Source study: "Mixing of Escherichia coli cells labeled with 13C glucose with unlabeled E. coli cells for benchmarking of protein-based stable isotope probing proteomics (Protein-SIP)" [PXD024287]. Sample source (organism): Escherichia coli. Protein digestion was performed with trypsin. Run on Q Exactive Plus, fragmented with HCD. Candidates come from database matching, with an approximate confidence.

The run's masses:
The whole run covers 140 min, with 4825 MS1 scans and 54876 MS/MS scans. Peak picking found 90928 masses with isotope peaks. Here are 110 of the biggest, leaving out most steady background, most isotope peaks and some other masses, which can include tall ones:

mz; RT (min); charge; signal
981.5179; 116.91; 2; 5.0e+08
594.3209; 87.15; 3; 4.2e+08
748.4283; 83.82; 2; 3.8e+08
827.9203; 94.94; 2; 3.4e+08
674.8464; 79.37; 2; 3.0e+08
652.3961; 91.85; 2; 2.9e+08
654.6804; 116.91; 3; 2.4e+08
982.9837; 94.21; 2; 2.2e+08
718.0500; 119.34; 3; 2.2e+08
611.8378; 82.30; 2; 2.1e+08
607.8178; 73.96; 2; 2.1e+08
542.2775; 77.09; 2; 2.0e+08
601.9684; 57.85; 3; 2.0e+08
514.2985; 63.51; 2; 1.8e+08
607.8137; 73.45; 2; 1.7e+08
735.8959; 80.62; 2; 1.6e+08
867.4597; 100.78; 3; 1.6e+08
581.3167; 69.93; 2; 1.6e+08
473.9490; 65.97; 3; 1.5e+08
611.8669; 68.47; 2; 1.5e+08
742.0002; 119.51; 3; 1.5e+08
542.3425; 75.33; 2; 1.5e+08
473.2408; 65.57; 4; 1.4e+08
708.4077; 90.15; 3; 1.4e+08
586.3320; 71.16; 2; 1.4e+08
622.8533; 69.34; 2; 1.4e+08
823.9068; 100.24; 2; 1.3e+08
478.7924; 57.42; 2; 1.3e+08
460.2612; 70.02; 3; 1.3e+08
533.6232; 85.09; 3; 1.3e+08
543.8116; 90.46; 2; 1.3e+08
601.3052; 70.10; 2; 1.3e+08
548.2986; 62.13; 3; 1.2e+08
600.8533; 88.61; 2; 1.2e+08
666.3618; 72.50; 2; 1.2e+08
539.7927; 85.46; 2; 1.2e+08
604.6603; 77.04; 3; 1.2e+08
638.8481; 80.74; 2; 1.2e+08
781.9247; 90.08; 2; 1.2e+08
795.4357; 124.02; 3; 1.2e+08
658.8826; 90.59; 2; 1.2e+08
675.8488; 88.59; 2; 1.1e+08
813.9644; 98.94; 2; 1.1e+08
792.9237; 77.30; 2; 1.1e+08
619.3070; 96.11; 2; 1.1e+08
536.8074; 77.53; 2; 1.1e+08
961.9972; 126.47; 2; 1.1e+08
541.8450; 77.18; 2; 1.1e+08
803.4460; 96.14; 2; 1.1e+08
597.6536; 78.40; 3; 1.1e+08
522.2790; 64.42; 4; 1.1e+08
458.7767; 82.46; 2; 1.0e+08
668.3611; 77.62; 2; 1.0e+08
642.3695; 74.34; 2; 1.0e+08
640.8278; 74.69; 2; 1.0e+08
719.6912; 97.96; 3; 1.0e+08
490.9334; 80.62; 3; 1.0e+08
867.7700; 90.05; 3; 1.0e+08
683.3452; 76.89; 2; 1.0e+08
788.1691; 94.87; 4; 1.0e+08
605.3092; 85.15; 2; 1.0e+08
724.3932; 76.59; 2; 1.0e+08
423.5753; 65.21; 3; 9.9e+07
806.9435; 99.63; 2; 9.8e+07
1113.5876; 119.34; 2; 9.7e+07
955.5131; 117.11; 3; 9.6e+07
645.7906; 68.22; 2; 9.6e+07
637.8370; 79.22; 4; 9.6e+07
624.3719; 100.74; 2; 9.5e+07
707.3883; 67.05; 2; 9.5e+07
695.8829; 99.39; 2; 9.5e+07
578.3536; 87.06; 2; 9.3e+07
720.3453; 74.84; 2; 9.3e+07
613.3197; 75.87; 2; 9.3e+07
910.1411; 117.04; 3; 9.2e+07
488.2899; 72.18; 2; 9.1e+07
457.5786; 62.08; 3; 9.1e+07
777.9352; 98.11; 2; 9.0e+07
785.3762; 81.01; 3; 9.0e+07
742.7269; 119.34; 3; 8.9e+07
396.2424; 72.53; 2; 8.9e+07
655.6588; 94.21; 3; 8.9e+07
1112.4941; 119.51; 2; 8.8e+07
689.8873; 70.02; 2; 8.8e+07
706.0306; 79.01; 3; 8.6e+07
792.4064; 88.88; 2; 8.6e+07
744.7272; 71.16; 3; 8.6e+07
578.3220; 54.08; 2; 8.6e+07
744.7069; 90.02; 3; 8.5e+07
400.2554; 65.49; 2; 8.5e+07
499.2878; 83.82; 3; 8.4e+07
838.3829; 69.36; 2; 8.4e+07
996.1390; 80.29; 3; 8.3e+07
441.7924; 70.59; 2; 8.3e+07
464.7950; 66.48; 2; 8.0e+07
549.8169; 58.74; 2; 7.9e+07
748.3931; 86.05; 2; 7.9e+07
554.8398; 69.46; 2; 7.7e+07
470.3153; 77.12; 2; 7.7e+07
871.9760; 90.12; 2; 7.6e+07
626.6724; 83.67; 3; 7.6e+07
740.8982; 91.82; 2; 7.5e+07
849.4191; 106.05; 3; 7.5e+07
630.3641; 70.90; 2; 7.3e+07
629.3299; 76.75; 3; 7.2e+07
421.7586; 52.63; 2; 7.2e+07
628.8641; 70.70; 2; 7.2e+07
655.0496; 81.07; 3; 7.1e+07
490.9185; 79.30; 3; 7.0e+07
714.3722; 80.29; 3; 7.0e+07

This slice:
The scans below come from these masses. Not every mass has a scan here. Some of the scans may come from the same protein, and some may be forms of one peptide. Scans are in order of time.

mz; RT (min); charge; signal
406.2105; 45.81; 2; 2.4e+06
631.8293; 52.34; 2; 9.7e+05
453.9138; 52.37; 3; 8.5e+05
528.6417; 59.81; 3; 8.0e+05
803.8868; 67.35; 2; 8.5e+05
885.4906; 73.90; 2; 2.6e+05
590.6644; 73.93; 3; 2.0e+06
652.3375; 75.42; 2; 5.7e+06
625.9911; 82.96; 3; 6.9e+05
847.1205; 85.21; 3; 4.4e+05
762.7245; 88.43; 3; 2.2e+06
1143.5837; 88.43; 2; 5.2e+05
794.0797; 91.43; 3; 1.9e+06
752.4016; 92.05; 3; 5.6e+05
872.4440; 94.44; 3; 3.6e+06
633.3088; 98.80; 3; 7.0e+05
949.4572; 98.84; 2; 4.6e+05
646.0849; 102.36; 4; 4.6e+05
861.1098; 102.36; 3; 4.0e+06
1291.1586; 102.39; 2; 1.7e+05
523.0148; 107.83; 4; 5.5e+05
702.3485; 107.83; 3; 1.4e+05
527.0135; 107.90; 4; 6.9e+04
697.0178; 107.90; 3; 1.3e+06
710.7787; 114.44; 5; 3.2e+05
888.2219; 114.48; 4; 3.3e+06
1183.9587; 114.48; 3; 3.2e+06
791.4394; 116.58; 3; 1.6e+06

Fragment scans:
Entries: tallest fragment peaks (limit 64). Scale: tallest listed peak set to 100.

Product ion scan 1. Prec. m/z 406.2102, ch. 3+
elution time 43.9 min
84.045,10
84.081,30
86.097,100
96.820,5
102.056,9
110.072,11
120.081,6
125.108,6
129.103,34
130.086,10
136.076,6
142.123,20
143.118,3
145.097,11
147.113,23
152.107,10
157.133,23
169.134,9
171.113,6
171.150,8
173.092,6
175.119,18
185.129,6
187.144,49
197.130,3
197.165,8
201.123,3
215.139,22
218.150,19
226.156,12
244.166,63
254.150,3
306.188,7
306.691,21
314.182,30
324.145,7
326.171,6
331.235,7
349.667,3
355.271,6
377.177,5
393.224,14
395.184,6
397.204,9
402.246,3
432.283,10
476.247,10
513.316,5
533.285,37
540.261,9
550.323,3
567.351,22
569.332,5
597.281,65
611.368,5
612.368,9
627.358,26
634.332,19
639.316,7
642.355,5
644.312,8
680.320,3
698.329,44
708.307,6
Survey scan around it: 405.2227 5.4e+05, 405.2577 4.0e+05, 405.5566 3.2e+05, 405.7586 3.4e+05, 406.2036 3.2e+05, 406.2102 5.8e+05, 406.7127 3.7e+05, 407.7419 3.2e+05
Best candidate: unassigned

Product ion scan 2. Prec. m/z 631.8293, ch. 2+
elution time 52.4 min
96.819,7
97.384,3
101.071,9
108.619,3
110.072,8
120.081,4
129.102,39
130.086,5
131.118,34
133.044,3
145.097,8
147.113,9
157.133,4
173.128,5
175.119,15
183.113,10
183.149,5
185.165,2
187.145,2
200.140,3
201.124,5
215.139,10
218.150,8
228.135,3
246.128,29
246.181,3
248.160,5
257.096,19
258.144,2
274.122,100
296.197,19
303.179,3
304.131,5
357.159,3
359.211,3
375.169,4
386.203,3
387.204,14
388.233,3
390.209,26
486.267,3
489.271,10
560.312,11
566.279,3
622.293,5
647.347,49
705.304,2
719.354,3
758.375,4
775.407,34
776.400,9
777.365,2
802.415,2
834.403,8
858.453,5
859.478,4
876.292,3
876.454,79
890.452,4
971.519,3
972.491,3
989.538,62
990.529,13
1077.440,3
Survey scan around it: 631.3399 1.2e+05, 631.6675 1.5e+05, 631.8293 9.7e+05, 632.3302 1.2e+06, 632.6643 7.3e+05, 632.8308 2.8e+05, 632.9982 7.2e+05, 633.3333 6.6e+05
Best candidate: LC(+57.02)ITQSAVSQR
Probability correct: 99%
Protein: HTH-type transcriptional regulator ArgP (argP, P0A8S3)
Assigned peaks:
101.07: Q immonium
133.04: C(cam) immonium
175.12: y1
187.15: internal IT-28
215.14: internal IT
246.13: a2
258.14: internal SAV
274.12: b2
303.18: y2
357.16: internal C(+57.02)IT-18
359.21: a3
375.17: internal C(+57.02)IT
386.20: internal QSAV
387.20: b3
390.21: y3
486.27: y9-18^2
560.31: y5
566.28: y10-18^2
647.35: y6
758.38: y7-17
775.41: y7
876.45: y8
971.52: y9-18
989.54: y9

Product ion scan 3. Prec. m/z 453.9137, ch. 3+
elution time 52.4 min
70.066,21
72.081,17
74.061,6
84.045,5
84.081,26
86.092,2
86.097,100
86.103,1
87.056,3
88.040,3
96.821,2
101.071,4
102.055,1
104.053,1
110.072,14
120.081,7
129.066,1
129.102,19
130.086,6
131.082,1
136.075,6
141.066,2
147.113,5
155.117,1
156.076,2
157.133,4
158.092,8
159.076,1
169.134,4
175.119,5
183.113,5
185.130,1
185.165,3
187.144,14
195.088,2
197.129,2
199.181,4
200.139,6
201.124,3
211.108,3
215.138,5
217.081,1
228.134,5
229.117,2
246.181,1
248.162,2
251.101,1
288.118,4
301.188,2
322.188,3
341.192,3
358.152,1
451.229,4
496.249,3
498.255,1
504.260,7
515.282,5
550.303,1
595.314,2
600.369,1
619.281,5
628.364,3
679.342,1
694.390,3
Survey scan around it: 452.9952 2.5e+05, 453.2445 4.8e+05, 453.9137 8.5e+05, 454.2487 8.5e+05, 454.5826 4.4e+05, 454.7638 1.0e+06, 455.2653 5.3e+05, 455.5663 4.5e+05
Best candidate: KVTDALLDYGHK
Probability correct: 99%
Protein: HTH-type transcriptional regulator ArgP (argP, P0A8S3)
Assigned peaks:
72.08: V immonium
74.06: y1^2
84.08: K-17 immonium
86.10: L/I immonium
88.04: D immonium
110.07: H immonium
129.10: y1-18
130.09: y1-17
136.08: Y immonium
147.11: y1
157.13: internal AL-28
183.11: internal VT-18
185.13: internal AL
195.09: internal GH
201.12: internal VT
217.08: internal TD
229.12: internal LD
288.12: internal TDA
341.19: y3
358.15: internal YGH
498.26: b5-17
504.26: y4
515.28: b5
600.37: a6
619.28: y5
628.36: b6

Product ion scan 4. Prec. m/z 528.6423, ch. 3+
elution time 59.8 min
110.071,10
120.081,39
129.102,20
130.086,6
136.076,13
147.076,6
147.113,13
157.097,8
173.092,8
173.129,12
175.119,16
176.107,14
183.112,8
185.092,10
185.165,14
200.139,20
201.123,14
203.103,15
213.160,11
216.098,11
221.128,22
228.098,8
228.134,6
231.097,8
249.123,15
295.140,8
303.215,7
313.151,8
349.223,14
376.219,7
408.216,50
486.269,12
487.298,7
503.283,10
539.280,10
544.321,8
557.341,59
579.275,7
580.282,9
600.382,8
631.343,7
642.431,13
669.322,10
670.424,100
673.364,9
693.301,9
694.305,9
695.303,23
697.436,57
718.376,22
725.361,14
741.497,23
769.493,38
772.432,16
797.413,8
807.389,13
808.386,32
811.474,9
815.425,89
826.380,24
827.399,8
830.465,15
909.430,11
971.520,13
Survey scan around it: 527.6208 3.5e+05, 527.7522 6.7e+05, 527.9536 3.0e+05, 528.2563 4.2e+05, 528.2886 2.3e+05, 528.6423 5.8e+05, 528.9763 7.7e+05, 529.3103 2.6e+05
Best candidate: RVTTVLVPSQLQDK
Probability correct: 99%
Protein: Lipopolysaccharide export system protein LptA (lptA, P0ADV3)
Assigned peaks:
120.08: b2-17^2
129.10: y1-18
130.09: y1-17
147.11: y1
157.10: internal PS-28
173.13: internal VT-28
183.11: internal VT-18
185.09: internal PS
185.17: internal VL-28
201.12: internal VT
203.10: internal TT
213.16: internal VL
216.10: internal SQ
221.13: b4-17^2
295.14: internal PSQ-18
313.15: internal PSQ
408.22: y7^2
503.28: y4
557.34: b5
631.34: y5
642.43: a6
669.32: internal PSQLQD
670.42: b6
718.38: y6
741.50: a7
769.49: b7
797.41: y7-18
815.43: y7

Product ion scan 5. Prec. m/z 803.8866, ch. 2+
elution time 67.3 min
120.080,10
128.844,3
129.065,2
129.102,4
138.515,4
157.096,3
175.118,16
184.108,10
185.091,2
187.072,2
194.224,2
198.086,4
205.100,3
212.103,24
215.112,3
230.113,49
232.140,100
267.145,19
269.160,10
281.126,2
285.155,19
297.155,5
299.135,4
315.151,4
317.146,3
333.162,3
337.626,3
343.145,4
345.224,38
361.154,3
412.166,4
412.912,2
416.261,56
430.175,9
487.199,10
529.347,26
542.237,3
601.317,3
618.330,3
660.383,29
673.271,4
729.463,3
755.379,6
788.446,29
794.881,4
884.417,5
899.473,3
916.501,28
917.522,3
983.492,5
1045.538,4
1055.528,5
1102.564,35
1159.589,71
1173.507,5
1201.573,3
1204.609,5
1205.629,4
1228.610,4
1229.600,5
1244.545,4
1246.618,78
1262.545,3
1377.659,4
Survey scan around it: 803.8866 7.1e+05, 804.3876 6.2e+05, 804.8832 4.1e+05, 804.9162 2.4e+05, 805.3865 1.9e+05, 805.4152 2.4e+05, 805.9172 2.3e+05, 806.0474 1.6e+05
Best candidate: AGTMSGGEQQMLAIGR
Probability correct: 99%
Protein: High-affinity branched-chain amino acid transport ATP-binding protein LivF (livF, P22731)
Assigned peaks:
129.07: b2
175.12: y1
187.07: internal GE
212.10: b3-18
215.11: y2-17
230.11: b3
232.14: y2
343.15: b4-18
345.22: y3
361.15: b4
416.26: y4
430.18: b5-18
487.20: b6-18
529.35: y5
660.38: y6
788.45: y7
794.88: p-18^2
899.47: y8-17
916.50: y8
1045.54: y9
1102.56: y10
1159.59: y11
1173.51: b12-18
1228.61: y12-18
1229.60: y12-17
1244.55: b13-18
1246.62: y12
1262.55: b13
1377.66: y13

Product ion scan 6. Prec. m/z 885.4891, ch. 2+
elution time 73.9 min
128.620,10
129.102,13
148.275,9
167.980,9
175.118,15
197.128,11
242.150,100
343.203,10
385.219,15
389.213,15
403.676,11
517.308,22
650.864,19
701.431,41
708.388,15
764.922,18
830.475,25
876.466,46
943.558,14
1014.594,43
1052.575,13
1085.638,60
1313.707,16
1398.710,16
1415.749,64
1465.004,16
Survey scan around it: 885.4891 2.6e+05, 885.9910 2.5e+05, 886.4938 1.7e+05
Best candidate: GALIDSQAAIEALKNQK
Probability correct: 99%
Protein: D-lactate dehydrogenase (ldhA, P52643)
Assigned peaks:
129.10: y1-18
242.15: b3
389.21: y3
517.31: y4
650.86: y12^2
701.43: y6
764.92: y14^2
830.48: y7
943.56: y8
1014.59: y9
1085.64: y10
1398.71: y13-17
1415.75: y13

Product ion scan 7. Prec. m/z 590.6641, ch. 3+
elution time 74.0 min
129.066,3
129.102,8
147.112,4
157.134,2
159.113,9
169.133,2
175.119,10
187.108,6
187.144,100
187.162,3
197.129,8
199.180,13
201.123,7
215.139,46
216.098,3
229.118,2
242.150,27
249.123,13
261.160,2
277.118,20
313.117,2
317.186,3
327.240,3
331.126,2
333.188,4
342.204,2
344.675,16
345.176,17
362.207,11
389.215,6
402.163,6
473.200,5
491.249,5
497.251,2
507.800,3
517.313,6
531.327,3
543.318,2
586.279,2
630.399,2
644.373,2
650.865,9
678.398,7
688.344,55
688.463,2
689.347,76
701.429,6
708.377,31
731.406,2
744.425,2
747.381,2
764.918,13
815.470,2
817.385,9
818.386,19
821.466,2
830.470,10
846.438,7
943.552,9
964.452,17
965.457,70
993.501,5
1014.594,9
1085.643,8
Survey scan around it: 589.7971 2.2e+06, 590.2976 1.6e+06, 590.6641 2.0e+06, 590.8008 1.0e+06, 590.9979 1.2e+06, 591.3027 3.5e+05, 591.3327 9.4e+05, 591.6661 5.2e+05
The same neutral mass as scan 6, in a different charge state and at about the same time. The peaks in common include scan 6's y4, y6, y7, y8, y9, y10, y12^2 and y14^2.
Best candidate: GALIDSQAAIEALKNQK
Probability correct: 99%
Protein: D-lactate dehydrogenase (ldhA, P52643)
Assigned peaks:
129.07: b2
129.10: y1-18
147.11: y1
242.15: b3
389.22: y3
507.80: y9^2
517.31: y4
543.32: y10^2
630.40: y5
650.87: y12^2
701.43: y6
708.38: y13^2
764.92: y14^2
821.47: y15^2
830.47: y7
943.55: y8
1014.59: y9
1085.64: y10
Another precursor seems to contribute: TLFEPGEMVR (2+, m/z 589.80): y1 175.12, b2 215.14, b3 362.21, b4 491.25, y6 688.34, y7 817.39, y8 964.45

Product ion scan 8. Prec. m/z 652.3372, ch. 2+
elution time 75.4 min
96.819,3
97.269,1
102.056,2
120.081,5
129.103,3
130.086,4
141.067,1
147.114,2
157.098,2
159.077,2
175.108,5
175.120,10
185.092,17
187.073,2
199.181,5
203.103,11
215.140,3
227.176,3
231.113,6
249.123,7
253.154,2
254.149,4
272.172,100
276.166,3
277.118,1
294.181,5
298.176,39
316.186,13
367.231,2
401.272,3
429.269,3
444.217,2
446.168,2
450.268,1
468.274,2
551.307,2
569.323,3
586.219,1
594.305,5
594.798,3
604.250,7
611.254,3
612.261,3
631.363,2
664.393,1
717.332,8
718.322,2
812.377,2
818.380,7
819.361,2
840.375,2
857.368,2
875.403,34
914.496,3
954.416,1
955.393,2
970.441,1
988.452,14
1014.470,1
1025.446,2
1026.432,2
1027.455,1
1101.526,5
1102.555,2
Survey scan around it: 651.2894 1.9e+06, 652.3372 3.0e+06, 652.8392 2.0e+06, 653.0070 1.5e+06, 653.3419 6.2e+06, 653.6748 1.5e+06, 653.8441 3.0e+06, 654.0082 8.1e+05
Best candidate: TTLLGTLC(+57.02)GDPR
Probability correct: 99%
Protein: High-affinity branched-chain amino acid transport ATP-binding protein LivF (livF, P22731)
Assigned peaks:
141.07: internal GT-18
159.08: internal GT
175.11: a2
175.12: y1
185.09: b2-18
199.18: internal LL-28
203.10: b2
215.14: internal TL
227.18: internal LL
272.17: y2
298.18: b3-18
316.19: b3
401.27: a4
429.27: b4
444.22: y4
446.17: internal LC(+57.02)GD
569.32: b6-18
604.25: y5
717.33: y6
818.38: y7
875.40: y8

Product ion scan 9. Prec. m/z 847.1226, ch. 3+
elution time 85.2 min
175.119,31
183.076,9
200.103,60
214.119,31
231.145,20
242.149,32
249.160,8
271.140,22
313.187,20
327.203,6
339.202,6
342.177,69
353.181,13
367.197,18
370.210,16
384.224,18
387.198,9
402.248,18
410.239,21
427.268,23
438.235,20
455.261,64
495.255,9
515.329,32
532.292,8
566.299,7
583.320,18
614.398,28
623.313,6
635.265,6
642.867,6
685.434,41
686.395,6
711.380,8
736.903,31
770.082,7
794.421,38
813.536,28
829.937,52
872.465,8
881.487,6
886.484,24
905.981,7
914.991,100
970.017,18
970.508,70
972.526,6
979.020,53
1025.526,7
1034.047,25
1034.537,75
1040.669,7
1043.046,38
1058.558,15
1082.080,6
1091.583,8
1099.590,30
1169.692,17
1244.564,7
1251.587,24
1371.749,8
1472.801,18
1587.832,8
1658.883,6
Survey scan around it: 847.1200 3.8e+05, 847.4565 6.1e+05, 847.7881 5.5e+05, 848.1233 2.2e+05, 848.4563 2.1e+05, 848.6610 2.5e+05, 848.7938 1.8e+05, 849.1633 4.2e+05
Best candidate: AAAQLQQGLADTSDENLKAVINLR
Probability correct: 99%
Protein: Ancillary SecYEG translocon subunit (yfgM, P76576)
Assigned peaks:
175.12: y1
200.10: internal AQ
214.12: b3
242.15: internal QL
271.14: internal AAQ
313.19: internal AQL
327.20: internal VIN
342.18: b4
370.21: internal QLQ
384.22: internal AAQL
402.25: y3
427.27: a5
438.24: b5-17
455.26: b5
515.33: y4
566.30: b6-17
583.32: b6
614.40: y5
642.87: y11^2
685.43: y6
711.38: b7
736.90: y13^2
794.42: y14^2
813.54: y7
829.94: y15^2
881.49: b9
886.48: y16^2
905.98: y17-18^2
914.99: y17^2
970.02: y18-18^2
970.51: y18-17^2
979.02: y18^2
1034.05: y19-18^2
1034.54: y19-17^2
1040.67: y9
1043.05: y19^2
1099.59: y20^2
1169.69: y10
1371.75: y12
1472.80: y13
1587.83: y14
1658.88: y15

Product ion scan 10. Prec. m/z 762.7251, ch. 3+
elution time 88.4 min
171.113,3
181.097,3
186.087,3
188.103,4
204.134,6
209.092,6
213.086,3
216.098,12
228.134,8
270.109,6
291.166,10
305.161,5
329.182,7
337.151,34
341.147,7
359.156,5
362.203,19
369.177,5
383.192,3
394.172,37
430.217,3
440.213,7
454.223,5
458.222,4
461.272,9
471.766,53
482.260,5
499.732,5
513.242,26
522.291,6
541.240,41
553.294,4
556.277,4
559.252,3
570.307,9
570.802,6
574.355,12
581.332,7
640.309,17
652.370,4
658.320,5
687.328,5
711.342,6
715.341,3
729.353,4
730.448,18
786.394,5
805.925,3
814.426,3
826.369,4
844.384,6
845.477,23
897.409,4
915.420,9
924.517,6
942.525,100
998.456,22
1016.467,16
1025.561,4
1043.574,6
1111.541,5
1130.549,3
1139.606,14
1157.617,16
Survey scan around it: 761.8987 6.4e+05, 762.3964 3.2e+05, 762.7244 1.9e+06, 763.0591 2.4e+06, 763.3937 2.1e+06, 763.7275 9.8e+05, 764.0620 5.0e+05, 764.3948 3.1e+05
Best candidate: EPQGFVADATINTPN(+0.98)GVLVASGK
Probability correct: 99%
Protein: Ribosome-associated factor Y (yfiA, P0AD51)
Assigned peaks:
171.11: internal VA
186.09: internal QG
188.10: internal NT-28
204.13: y2
209.09: b2-18
213.09: internal PN(+0.98)
216.10: internal NT
228.13: internal IN
270.11: internal PN(+0.98)G
291.17: y3
329.18: internal TIN
337.15: b3-18
359.16: internal ADAT
362.20: y4
369.18: internal PN(+0.98)GV
394.17: b4-18
461.27: y5
471.77: y10^2
482.26: internal PN(+0.98)GVL
522.29: y11^2
541.24: b5-18
559.25: b5
570.31: y12-18^2
570.80: y12-17^2
574.36: y6
581.33: internal PN(+0.98)GVLV
640.31: b6-18
658.32: b6
711.34: b7-18
729.35: b7
730.45: y8
805.93: y17-18^2
826.37: b8-18
844.38: b8
845.48: y9
897.41: b9-18
915.42: b9
924.52: y10-18
942.53: y10
998.46: b10-18
1016.47: b10
1025.56: y11-18
1043.57: y11
1111.54: b11-18
1139.61: y12-18
1157.62: y12

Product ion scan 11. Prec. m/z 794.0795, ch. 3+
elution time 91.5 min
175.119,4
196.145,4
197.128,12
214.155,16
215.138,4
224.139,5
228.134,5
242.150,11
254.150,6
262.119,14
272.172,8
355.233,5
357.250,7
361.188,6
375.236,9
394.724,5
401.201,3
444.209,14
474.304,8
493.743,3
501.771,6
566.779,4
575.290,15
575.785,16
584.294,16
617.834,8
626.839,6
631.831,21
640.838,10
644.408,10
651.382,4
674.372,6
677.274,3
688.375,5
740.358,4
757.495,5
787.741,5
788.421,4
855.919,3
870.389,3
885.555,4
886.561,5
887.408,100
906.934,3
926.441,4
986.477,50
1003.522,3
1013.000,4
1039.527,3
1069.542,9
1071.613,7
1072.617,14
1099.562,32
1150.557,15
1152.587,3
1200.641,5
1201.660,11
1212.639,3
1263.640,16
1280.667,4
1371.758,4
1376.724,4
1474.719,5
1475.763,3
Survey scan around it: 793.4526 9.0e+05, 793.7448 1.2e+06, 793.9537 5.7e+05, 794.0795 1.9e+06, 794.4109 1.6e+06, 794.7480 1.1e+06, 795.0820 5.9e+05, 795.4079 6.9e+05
Best candidate: not identified
Some peaks fit a peptide that may have been co-isolated: QLINTVHVDM(+15.99)LIVPLRDEEE (3+, m/z 793.75): b2 242.15, b3 355.23, y5 677.27, y7 887.41, y8 986.48, y9 1099.56, y10 1212.64, b11 1280.67, y12 1474.72

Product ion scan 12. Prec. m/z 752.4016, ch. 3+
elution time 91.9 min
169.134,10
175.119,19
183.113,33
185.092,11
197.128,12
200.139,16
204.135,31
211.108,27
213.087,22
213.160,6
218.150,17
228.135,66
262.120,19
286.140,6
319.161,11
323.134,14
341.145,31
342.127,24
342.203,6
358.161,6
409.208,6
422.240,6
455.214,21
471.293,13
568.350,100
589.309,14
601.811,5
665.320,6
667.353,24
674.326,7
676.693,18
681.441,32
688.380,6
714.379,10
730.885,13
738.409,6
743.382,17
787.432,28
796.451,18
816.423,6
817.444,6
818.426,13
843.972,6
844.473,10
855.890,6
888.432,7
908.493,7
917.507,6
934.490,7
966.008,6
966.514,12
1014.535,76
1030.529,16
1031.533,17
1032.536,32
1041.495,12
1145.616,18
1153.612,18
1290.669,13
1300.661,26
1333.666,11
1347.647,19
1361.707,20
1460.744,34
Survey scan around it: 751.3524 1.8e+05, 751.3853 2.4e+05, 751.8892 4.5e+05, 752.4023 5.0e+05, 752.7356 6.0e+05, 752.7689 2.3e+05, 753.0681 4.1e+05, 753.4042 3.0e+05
Best candidate: INPDEILVAHDELDLPPGVAK
Probability correct: 99%
Protein: Peptidyl-tRNA hydrolase (pth, P0A7D3)
Assigned peaks:
185.09: internal PD-28
200.14: a2
211.11: b2-17
213.09: internal PD
213.16: internal LV
218.15: y2
228.14: b2
342.13: internal PDE
342.20: internal LDL
358.16: internal DEI
422.24: internal PPGVA
455.21: internal PDEI
471.29: y5
568.35: y6
665.32: b6-17
676.69: y19^3
730.89: y14^2
787.43: y15^2
796.45: y8
843.97: y16^2
844.47: y16^2 isotope
908.49: y17^2
966.01: y18^2
966.51: y18^2 isotope
1014.54: y19^2
1153.61: y11
1290.67: y12
1361.71: y13

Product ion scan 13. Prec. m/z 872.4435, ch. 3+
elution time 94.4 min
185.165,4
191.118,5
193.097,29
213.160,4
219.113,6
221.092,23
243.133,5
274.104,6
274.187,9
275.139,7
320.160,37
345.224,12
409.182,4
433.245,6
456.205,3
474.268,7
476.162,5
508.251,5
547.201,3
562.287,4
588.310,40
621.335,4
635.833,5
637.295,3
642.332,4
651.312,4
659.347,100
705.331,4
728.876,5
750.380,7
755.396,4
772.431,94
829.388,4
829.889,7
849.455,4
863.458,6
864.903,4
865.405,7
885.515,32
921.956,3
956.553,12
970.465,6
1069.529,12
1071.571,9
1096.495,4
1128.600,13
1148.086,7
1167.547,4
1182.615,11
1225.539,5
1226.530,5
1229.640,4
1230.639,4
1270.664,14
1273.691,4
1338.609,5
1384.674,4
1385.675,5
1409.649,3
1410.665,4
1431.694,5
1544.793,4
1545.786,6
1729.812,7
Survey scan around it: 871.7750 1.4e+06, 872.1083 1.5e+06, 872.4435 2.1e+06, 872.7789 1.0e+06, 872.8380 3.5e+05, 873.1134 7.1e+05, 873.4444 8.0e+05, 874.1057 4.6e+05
Best candidate: GYVLEN(+0.98)GHVVLSDTGDALLANEAVR as its M+2 isotope
Probability correct: 90%
Protein: High-affinity branched-chain amino acid transport ATP-binding protein LivF (livF, P22731)
Assigned peaks:
185.17: internal VL-28
193.10: a2
213.16: internal VL
221.09: b2
243.13: internal LE
274.10: internal DTG
274.19: y2
320.16: b3
345.22: y3
409.18: internal N(+0.98)GHV
433.25: b4
474.27: y4
562.29: b5
588.31: y5
659.35: y6
772.43: y7
829.39: b16^2
829.89: b16^2 isotope
863.46: y17-17^2
864.90: b17^2
865.41: b17^2 isotope
885.52: y8
956.55: y9
970.47: b9
1069.53: b10
1071.57: y10
1128.60: y11
1182.62: b11
1229.64: y12
1230.64: y12 isotope
1384.67: b13
1385.68: b13 isotope
1431.69: y14
1544.79: y15
1545.79: y15 isotope

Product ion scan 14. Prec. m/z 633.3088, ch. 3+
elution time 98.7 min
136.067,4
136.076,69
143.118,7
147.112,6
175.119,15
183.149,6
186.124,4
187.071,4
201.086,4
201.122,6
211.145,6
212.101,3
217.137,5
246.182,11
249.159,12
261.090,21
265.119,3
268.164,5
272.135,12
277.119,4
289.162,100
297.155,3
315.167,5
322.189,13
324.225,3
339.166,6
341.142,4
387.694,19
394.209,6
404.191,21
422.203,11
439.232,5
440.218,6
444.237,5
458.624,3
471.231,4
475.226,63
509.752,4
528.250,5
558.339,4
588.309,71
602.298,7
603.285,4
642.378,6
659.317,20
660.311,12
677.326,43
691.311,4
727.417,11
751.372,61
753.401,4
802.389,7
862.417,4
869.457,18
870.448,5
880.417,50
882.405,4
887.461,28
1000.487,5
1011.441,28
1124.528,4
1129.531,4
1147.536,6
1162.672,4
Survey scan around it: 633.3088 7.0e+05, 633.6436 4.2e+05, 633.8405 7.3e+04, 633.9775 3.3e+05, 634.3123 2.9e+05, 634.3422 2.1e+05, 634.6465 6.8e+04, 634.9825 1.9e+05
Best candidate: QQTVYGPLMEYIADNR
Probability correct: 99%
Protein: Acid stress protein IbaG (ibaG, P0A9W6)
Assigned peaks:
136.08: Y immonium
175.12: y1
183.15: internal PL-28
187.07: internal AD
201.12: internal TV
211.15: internal PL
261.09: internal ME
268.16: internal GPL
272.14: y2-17
289.16: y2
341.14: b3-17
404.19: y3
439.23: b4-18
440.22: b4-17
475.23: y4
588.31: y5
602.30: b5-18
659.32: b6-18
677.33: b6
751.37: y6
869.46: b8-18
880.42: y7
887.46: b8
1000.49: b9-18
1124.53: y9
1129.53: b10-18
1147.54: b10

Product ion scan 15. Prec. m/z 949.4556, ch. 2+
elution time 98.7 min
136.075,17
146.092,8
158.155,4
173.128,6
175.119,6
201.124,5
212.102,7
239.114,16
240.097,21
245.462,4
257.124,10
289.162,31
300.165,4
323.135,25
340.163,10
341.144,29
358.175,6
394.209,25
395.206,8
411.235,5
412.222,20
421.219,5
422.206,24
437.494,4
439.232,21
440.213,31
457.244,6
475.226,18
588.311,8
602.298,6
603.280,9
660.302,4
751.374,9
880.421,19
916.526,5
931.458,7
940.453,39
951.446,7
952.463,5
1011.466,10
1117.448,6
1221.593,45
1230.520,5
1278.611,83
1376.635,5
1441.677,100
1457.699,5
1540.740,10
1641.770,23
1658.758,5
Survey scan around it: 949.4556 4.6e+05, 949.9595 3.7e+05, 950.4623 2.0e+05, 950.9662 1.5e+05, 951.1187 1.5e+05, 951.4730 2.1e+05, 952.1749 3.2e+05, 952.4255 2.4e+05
Same neutral mass as scan 14, in a different charge state and at about the same time. The peaks in common include that scan's y1, y2, y4, y5, y6 and y7.
Best candidate: QQTVYGPLMEYIADNR
Probability correct: 99%
Protein: Acid stress protein IbaG (ibaG, P0A9W6)
Assigned peaks:
136.08: Y immonium
173.13: internal TV-28
175.12: y1
201.12: internal TV
239.11: b2-18
240.10: b2-17
257.12: b2
289.16: y2
340.16: b3-18
341.14: b3-17
358.18: b3
439.23: b4-18
440.21: b4-17
457.24: b4
475.23: y4
588.31: y5
602.30: b5-18
603.28: b5-17
660.30: b6-17
751.37: y6
880.42: y7
940.45: p-18^2
1011.47: y8
1221.59: y10
1278.61: y11
1441.68: y12
1540.74: y13

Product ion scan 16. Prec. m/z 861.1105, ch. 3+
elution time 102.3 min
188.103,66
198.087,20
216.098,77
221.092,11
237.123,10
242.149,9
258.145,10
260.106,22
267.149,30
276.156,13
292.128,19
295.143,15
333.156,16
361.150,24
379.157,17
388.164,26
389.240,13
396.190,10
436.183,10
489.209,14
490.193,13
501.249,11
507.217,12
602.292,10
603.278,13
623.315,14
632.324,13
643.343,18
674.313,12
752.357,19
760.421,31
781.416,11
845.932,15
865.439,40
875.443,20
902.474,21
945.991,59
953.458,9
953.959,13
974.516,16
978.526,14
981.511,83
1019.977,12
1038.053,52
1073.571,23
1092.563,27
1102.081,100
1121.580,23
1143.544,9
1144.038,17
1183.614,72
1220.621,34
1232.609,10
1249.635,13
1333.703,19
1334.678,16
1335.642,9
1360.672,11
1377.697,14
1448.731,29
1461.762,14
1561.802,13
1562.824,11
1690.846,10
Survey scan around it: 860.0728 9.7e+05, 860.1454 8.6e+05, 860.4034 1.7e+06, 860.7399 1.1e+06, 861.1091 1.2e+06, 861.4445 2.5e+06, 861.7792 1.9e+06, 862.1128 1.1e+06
Best candidate: NTYGALASLELAQQFVDKNELEK
Probability correct: 99%
Protein: Ancillary SecYEG translocon subunit (yfgM, P76576)
Assigned peaks:
188.10: a2
198.09: b2-18
216.10: b2
221.09: internal YG
242.15: internal GAL
258.15: y2-18
276.16: y2
292.13: internal YGA
361.15: b3-18
379.16: b3
389.24: y3
436.18: b4
489.21: b5-18
490.19: b5-17
501.25: y4-17
507.22: b5
602.29: b6-18
603.28: b6-17
632.32: y5
674.31: b7-17
760.42: y6
781.42: y13^2
845.93: y14^2
875.44: y7
902.47: y15^2
945.99: y16^2
974.52: y8
981.51: y17^2
1038.05: y18^2
1073.57: y19^2
1102.08: y20^2
1121.58: y9
1183.61: y21^2
1232.61: y10-17
1249.64: y10
1360.67: y11-17
1377.70: y11
1448.73: y12
1561.80: y13
1690.85: y14
Another precursor seems to contribute: MQQLQNIIETAFER (2+, m/z 860.94): b2 260.11, b3 388.16, y5 623.32, y6 752.36, y7 865.44, y8 978.53, y9 1092.56, y10 1220.62, y11 1333.70, y12 1461.76

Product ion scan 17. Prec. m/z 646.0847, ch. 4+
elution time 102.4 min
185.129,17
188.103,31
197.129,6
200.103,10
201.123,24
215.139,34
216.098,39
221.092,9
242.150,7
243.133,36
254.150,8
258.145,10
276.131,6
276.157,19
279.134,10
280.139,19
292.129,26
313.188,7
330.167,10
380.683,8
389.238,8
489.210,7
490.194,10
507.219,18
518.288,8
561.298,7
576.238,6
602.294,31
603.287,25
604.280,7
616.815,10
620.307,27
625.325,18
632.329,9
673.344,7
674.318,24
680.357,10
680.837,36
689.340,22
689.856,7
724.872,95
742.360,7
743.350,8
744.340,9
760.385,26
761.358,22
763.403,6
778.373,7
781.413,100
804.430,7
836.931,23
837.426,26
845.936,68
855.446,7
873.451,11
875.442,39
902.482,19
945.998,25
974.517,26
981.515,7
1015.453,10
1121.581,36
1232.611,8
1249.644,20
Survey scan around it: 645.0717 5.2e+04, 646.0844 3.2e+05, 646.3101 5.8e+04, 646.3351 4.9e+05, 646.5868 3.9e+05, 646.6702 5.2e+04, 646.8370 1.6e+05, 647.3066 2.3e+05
Same neutral mass as scan 16, at another charge and at about the same time. Shared peaks include scan 16's y8, y9, y10, y13^2, y14^2, y15^2, y16^2 and y17^2.
Best candidate: NTYGALASLELAQQFVDKNELEK
Probability correct: 99%
Protein: Ancillary SecYEG translocon subunit (yfgM, P76576)
Assigned peaks:
185.13: internal AL
188.10: a2
200.10: internal AQ
201.12: internal SL
215.14: internal LE-28
216.10: b2
221.09: internal YG
242.15: internal GAL
243.13: internal LE
258.15: y2-18
276.16: y2
292.13: internal YGA
313.19: internal LAQ
330.17: internal SLE
389.24: y3
489.21: b5-18
490.19: b5-17
507.22: b5
518.29: y4
561.30: y9^2
602.29: b6-18
603.29: b6-17
616.82: y10-17^2
620.31: b6
625.33: y10^2
632.33: y5
674.32: b7-17
680.36: y11-18^2
680.84: y11-17^2
724.87: y12^2
761.36: b8-17
778.37: b8
781.41: y13^2
836.93: y14-18^2
837.43: y14-17^2
845.94: y14^2
873.45: b9-18
875.44: y7
902.48: y15^2
946.00: y16^2
974.52: y8
981.52: y17^2
1121.58: y9
1232.61: y10-17
1249.64: y10

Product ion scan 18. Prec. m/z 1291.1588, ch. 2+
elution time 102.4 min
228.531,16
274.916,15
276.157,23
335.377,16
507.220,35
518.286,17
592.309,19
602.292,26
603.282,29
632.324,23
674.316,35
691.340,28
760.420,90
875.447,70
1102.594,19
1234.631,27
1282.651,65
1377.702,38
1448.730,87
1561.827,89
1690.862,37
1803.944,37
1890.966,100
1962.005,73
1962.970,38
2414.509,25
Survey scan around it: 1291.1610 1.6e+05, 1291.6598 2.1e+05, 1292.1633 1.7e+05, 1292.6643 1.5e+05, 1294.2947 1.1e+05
Same neutral mass as scan 16, in a different charge state and at about the same time. The peaks in common include that scan's y2, y5, y6, y7, y11, y12, y13 and y14.
Best candidate: NTYGALASLELAQQFVDKNELEK
Probability correct: 99%
Protein: Ancillary SecYEG translocon subunit (yfgM, P76576)
Assigned peaks:
276.16: y2
507.22: b5
518.29: y4
602.29: b6-18
603.28: b6-17
632.32: y5
674.32: b7-17
691.34: b7
760.42: y6
875.45: y7
1282.65: p-17^2
1377.70: y11
1448.73: y12
1561.83: y13
1690.86: y14
1803.94: y15
1890.97: y16
1962.01: y17

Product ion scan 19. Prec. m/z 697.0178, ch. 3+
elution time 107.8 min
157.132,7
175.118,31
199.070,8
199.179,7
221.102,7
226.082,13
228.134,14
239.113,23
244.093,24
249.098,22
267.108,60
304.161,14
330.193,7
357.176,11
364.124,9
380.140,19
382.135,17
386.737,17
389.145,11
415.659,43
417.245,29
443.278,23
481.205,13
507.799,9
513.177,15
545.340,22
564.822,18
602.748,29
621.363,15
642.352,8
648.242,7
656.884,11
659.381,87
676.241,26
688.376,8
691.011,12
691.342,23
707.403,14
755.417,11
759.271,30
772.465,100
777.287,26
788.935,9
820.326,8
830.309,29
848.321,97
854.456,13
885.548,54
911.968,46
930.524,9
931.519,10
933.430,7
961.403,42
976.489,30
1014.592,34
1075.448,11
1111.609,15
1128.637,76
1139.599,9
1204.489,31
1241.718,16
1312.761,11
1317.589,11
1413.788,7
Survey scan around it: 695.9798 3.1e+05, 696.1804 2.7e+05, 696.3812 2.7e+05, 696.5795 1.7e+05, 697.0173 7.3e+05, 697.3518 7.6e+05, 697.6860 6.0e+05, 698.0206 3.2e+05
Best candidate: HEDMYTAINELINKLER
Probability correct: 99%
Protein: Ribosome-associated factor Y (yfiA, P0AD51)
Assigned peaks:
175.12: y1
226.08: internal NE-18
228.13: internal IN
239.11: a2
244.09: internal NE
249.10: b2-18
267.11: b2
304.16: y2
330.19: y5^2
357.18: internal INE
364.12: b3-18
380.14: b6-18^2
382.14: b3
386.74: y6^2
389.15: b6^2
415.66: b7-18^2
417.25: y3
443.28: y7^2
481.21: b8^2
507.80: y8^2
513.18: b4
545.34: y4
564.82: y9^2
602.75: b10^2
621.36: y10^2
642.35: y5-17
648.24: a5
656.88: y11^2
659.38: y5
676.24: b5
691.01: p-18^3
691.34: p-17^3
707.40: y12^2
759.27: b6-18
772.47: y6
777.29: b6
788.94: y13^2
820.33: a7
830.31: b7-18
848.32: b7
854.46: y14^2
885.55: y7
911.97: y15^2
961.40: b8
976.49: y16^2
1014.59: y8
1075.45: b9
1111.61: y9-17
1128.64: y9
1204.49: b10
1241.72: y10
1312.76: y11
1413.79: y12

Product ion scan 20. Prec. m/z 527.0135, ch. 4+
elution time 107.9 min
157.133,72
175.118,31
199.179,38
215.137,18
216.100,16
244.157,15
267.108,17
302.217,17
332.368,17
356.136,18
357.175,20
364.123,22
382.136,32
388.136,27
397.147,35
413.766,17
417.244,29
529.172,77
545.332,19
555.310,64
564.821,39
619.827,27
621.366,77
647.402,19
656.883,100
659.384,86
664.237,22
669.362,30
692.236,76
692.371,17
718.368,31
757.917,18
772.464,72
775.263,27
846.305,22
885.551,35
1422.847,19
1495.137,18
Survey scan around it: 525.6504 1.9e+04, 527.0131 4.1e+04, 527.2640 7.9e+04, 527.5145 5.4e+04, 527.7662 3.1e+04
Against scan 19, the neutral mass is about 15.99 Da heavier. Recurring here: that scan's y3, y4, y5, y6, y7, y9^2, y10^2 and y11^2. Moved by the same mass, divided by the ion's charge: scan 19's b4 to 529.17, b5 to 692.24, b6^2 to 397.15.
Best candidate: HEDM(+15.99)YTAINELINKLER
Probability correct: 99%
Protein: Ribosome-associated factor Y (yfiA, P0AD51)
Assigned peaks:
175.12: y1
267.11: b2
357.18: internal INE
364.12: b3-18
382.14: b3
388.14: b6-18^2
397.15: b6^2
417.24: y3
529.17: b4
545.33: y4
564.82: y9^2
621.37: y10^2
656.88: y11^2
659.38: y5
664.24: a5
692.24: b5
772.46: y6
775.26: b6-18
846.31: b7-18
885.55: y7

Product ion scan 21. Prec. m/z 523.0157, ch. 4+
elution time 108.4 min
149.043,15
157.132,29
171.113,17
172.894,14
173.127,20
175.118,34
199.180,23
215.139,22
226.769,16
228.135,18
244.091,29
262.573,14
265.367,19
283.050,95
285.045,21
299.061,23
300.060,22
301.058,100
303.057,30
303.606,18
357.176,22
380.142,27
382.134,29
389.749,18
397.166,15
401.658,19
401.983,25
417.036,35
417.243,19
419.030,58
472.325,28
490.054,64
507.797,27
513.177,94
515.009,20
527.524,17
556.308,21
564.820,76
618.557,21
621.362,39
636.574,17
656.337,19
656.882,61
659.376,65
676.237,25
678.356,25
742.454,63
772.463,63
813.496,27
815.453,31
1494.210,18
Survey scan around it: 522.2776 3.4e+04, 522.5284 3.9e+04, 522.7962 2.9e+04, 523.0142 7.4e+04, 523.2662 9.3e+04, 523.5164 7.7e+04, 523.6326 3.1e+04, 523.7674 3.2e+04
The same neutral mass as scan 19, in a different charge state. Shared peaks include that scan's y1, y3, y5, y6, y8^2, y9^2, y10^2 and y11^2.
Best candidate: HEDMYTAINELINKLER
Probability correct: 99%
Protein: Ribosome-associated factor Y (yfiA, P0AD51)
Assigned peaks:
175.12: y1
357.18: internal INE
380.14: b6-18^2
382.13: b3
417.24: y3
507.80: y8^2
513.18: b4
556.31: y9-17^2
564.82: y9^2
621.36: y10^2
656.88: y11^2
659.38: y5
676.24: b5
772.46: y6

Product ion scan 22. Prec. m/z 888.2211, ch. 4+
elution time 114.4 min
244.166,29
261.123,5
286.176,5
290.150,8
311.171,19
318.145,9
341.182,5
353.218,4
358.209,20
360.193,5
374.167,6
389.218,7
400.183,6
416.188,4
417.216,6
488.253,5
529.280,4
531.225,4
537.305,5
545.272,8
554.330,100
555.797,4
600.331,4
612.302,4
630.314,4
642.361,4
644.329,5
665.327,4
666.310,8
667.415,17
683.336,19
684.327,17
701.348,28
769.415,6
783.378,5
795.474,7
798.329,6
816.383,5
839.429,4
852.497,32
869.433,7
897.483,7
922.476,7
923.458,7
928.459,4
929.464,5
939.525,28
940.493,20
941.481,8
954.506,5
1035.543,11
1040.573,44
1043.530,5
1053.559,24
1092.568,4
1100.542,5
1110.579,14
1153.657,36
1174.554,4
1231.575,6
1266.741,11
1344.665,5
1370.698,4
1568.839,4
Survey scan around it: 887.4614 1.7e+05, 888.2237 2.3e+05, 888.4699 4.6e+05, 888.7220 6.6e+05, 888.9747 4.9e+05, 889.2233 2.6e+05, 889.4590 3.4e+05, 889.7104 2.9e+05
Best candidate: TIATENAPAAIGPYVQGVDLGNMIITSGQIPVNPK
Probability correct: 99%
Protein: 2-iminobutanoate/2-iminopropanoate deaminase (ridA, P0AF93)
Assigned peaks:
244.17: y2
261.12: internal PY
286.18: b3
311.17: internal PVN
318.15: internal GPY
341.18: y3-17
353.22: internal PAAI
358.21: y3
360.19: internal PYV
374.17: internal TSGQ
400.18: internal QGVD
417.22: internal GPYV
488.25: internal PYVQ
537.31: y5-17
545.27: internal PYVQG
554.33: y5
612.30: b6-18
630.31: b6
667.42: y6
683.34: b7-18
684.33: b7-17
701.35: b7
795.47: y7
852.50: y8
869.43: b9
939.53: y9
1035.54: b11-18
1040.57: y10
1053.56: b11
1092.57: b12-18
1110.58: b12
1153.66: y11
1266.74: y12
1370.70: b14
1568.84: y15

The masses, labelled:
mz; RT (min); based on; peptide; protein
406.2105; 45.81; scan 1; unknown; -
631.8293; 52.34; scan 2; LC(+57.02)ITQSAVSQR; argP
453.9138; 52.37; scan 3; KVTDALLDYGHK; argP
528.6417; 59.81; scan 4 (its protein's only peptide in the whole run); RVTTVLVPSQLQDK; lptA (rests on one peptide)
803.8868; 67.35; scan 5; AGTMSGGEQQMLAIGR; livF
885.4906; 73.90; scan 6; GALIDSQAAIEALKNQK; ldhA
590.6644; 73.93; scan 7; GALIDSQAAIEALKNQK; ldhA
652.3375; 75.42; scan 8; TTLLGTLC(+57.02)GDPR; livF
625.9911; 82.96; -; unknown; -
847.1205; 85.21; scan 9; AAAQLQQGLADTSDENLKAVINLR; yfgM
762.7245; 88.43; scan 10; EPQGFVADATINTPN(+0.98)GVLVASGK; yfiA
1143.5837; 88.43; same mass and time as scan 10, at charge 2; EPQGFVADATINTPN(+0.98)GVLVASGK; yfiA
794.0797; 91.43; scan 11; unknown; -
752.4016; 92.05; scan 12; INPDEILVAHDELDLPPGVAK; pth
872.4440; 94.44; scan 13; GYVLEN(+0.98)GHVVLSDTGDALLANEAVR as its M+2 isotope; livF
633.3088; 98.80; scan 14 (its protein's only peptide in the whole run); QQTVYGPLMEYIADNR; ibaG (rests on one peptide)
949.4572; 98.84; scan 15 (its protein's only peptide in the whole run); QQTVYGPLMEYIADNR; ibaG (rests on one peptide)
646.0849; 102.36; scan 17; NTYGALASLELAQQFVDKNELEK; yfgM
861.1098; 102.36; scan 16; NTYGALASLELAQQFVDKNELEK; yfgM
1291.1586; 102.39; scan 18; NTYGALASLELAQQFVDKNELEK; yfgM
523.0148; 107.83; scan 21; HEDMYTAINELINKLER; yfiA
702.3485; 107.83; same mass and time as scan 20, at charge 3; HEDM(+15.99)YTAINELINKLER; yfiA
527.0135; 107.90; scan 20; HEDM(+15.99)YTAINELINKLER; yfiA
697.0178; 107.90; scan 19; HEDMYTAINELINKLER; yfiA
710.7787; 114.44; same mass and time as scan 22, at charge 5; TIATENAPAAIGPYVQGVDLGNMIITSGQIPVNPK; ridA
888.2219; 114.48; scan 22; TIATENAPAAIGPYVQGVDLGNMIITSGQIPVNPK; ridA
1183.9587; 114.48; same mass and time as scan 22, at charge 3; TIATENAPAAIGPYVQGVDLGNMIITSGQIPVNPK; ridA
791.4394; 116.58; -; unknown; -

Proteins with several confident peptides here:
- Scans 2 and 3: 2 peptides of HTH-type transcriptional regulator ArgP (argP, P0A8S3). These scans cover residues 28-38 and 281-292 of its 297 residues.
- Scans 5, 8 and 13: 3 peptides of High-affinity branched-chain amino acid transport ATP-binding protein LivF (livF, P22731). These scans cover residues 45-56, 135-150 and 207-231 of its 237 residues.
- Scans 9, 16, 17 and 18: 2 peptides of Ancillary SecYEG translocon subunit (yfgM, P76576). These scans cover residues 84-130 of its 206 residues.
- Scans 10, 19, 20 and 21: 2 peptides of Ribosome-associated factor Y (yfiA, P0AD51). These scans cover residues 44-83 of its 113 residues.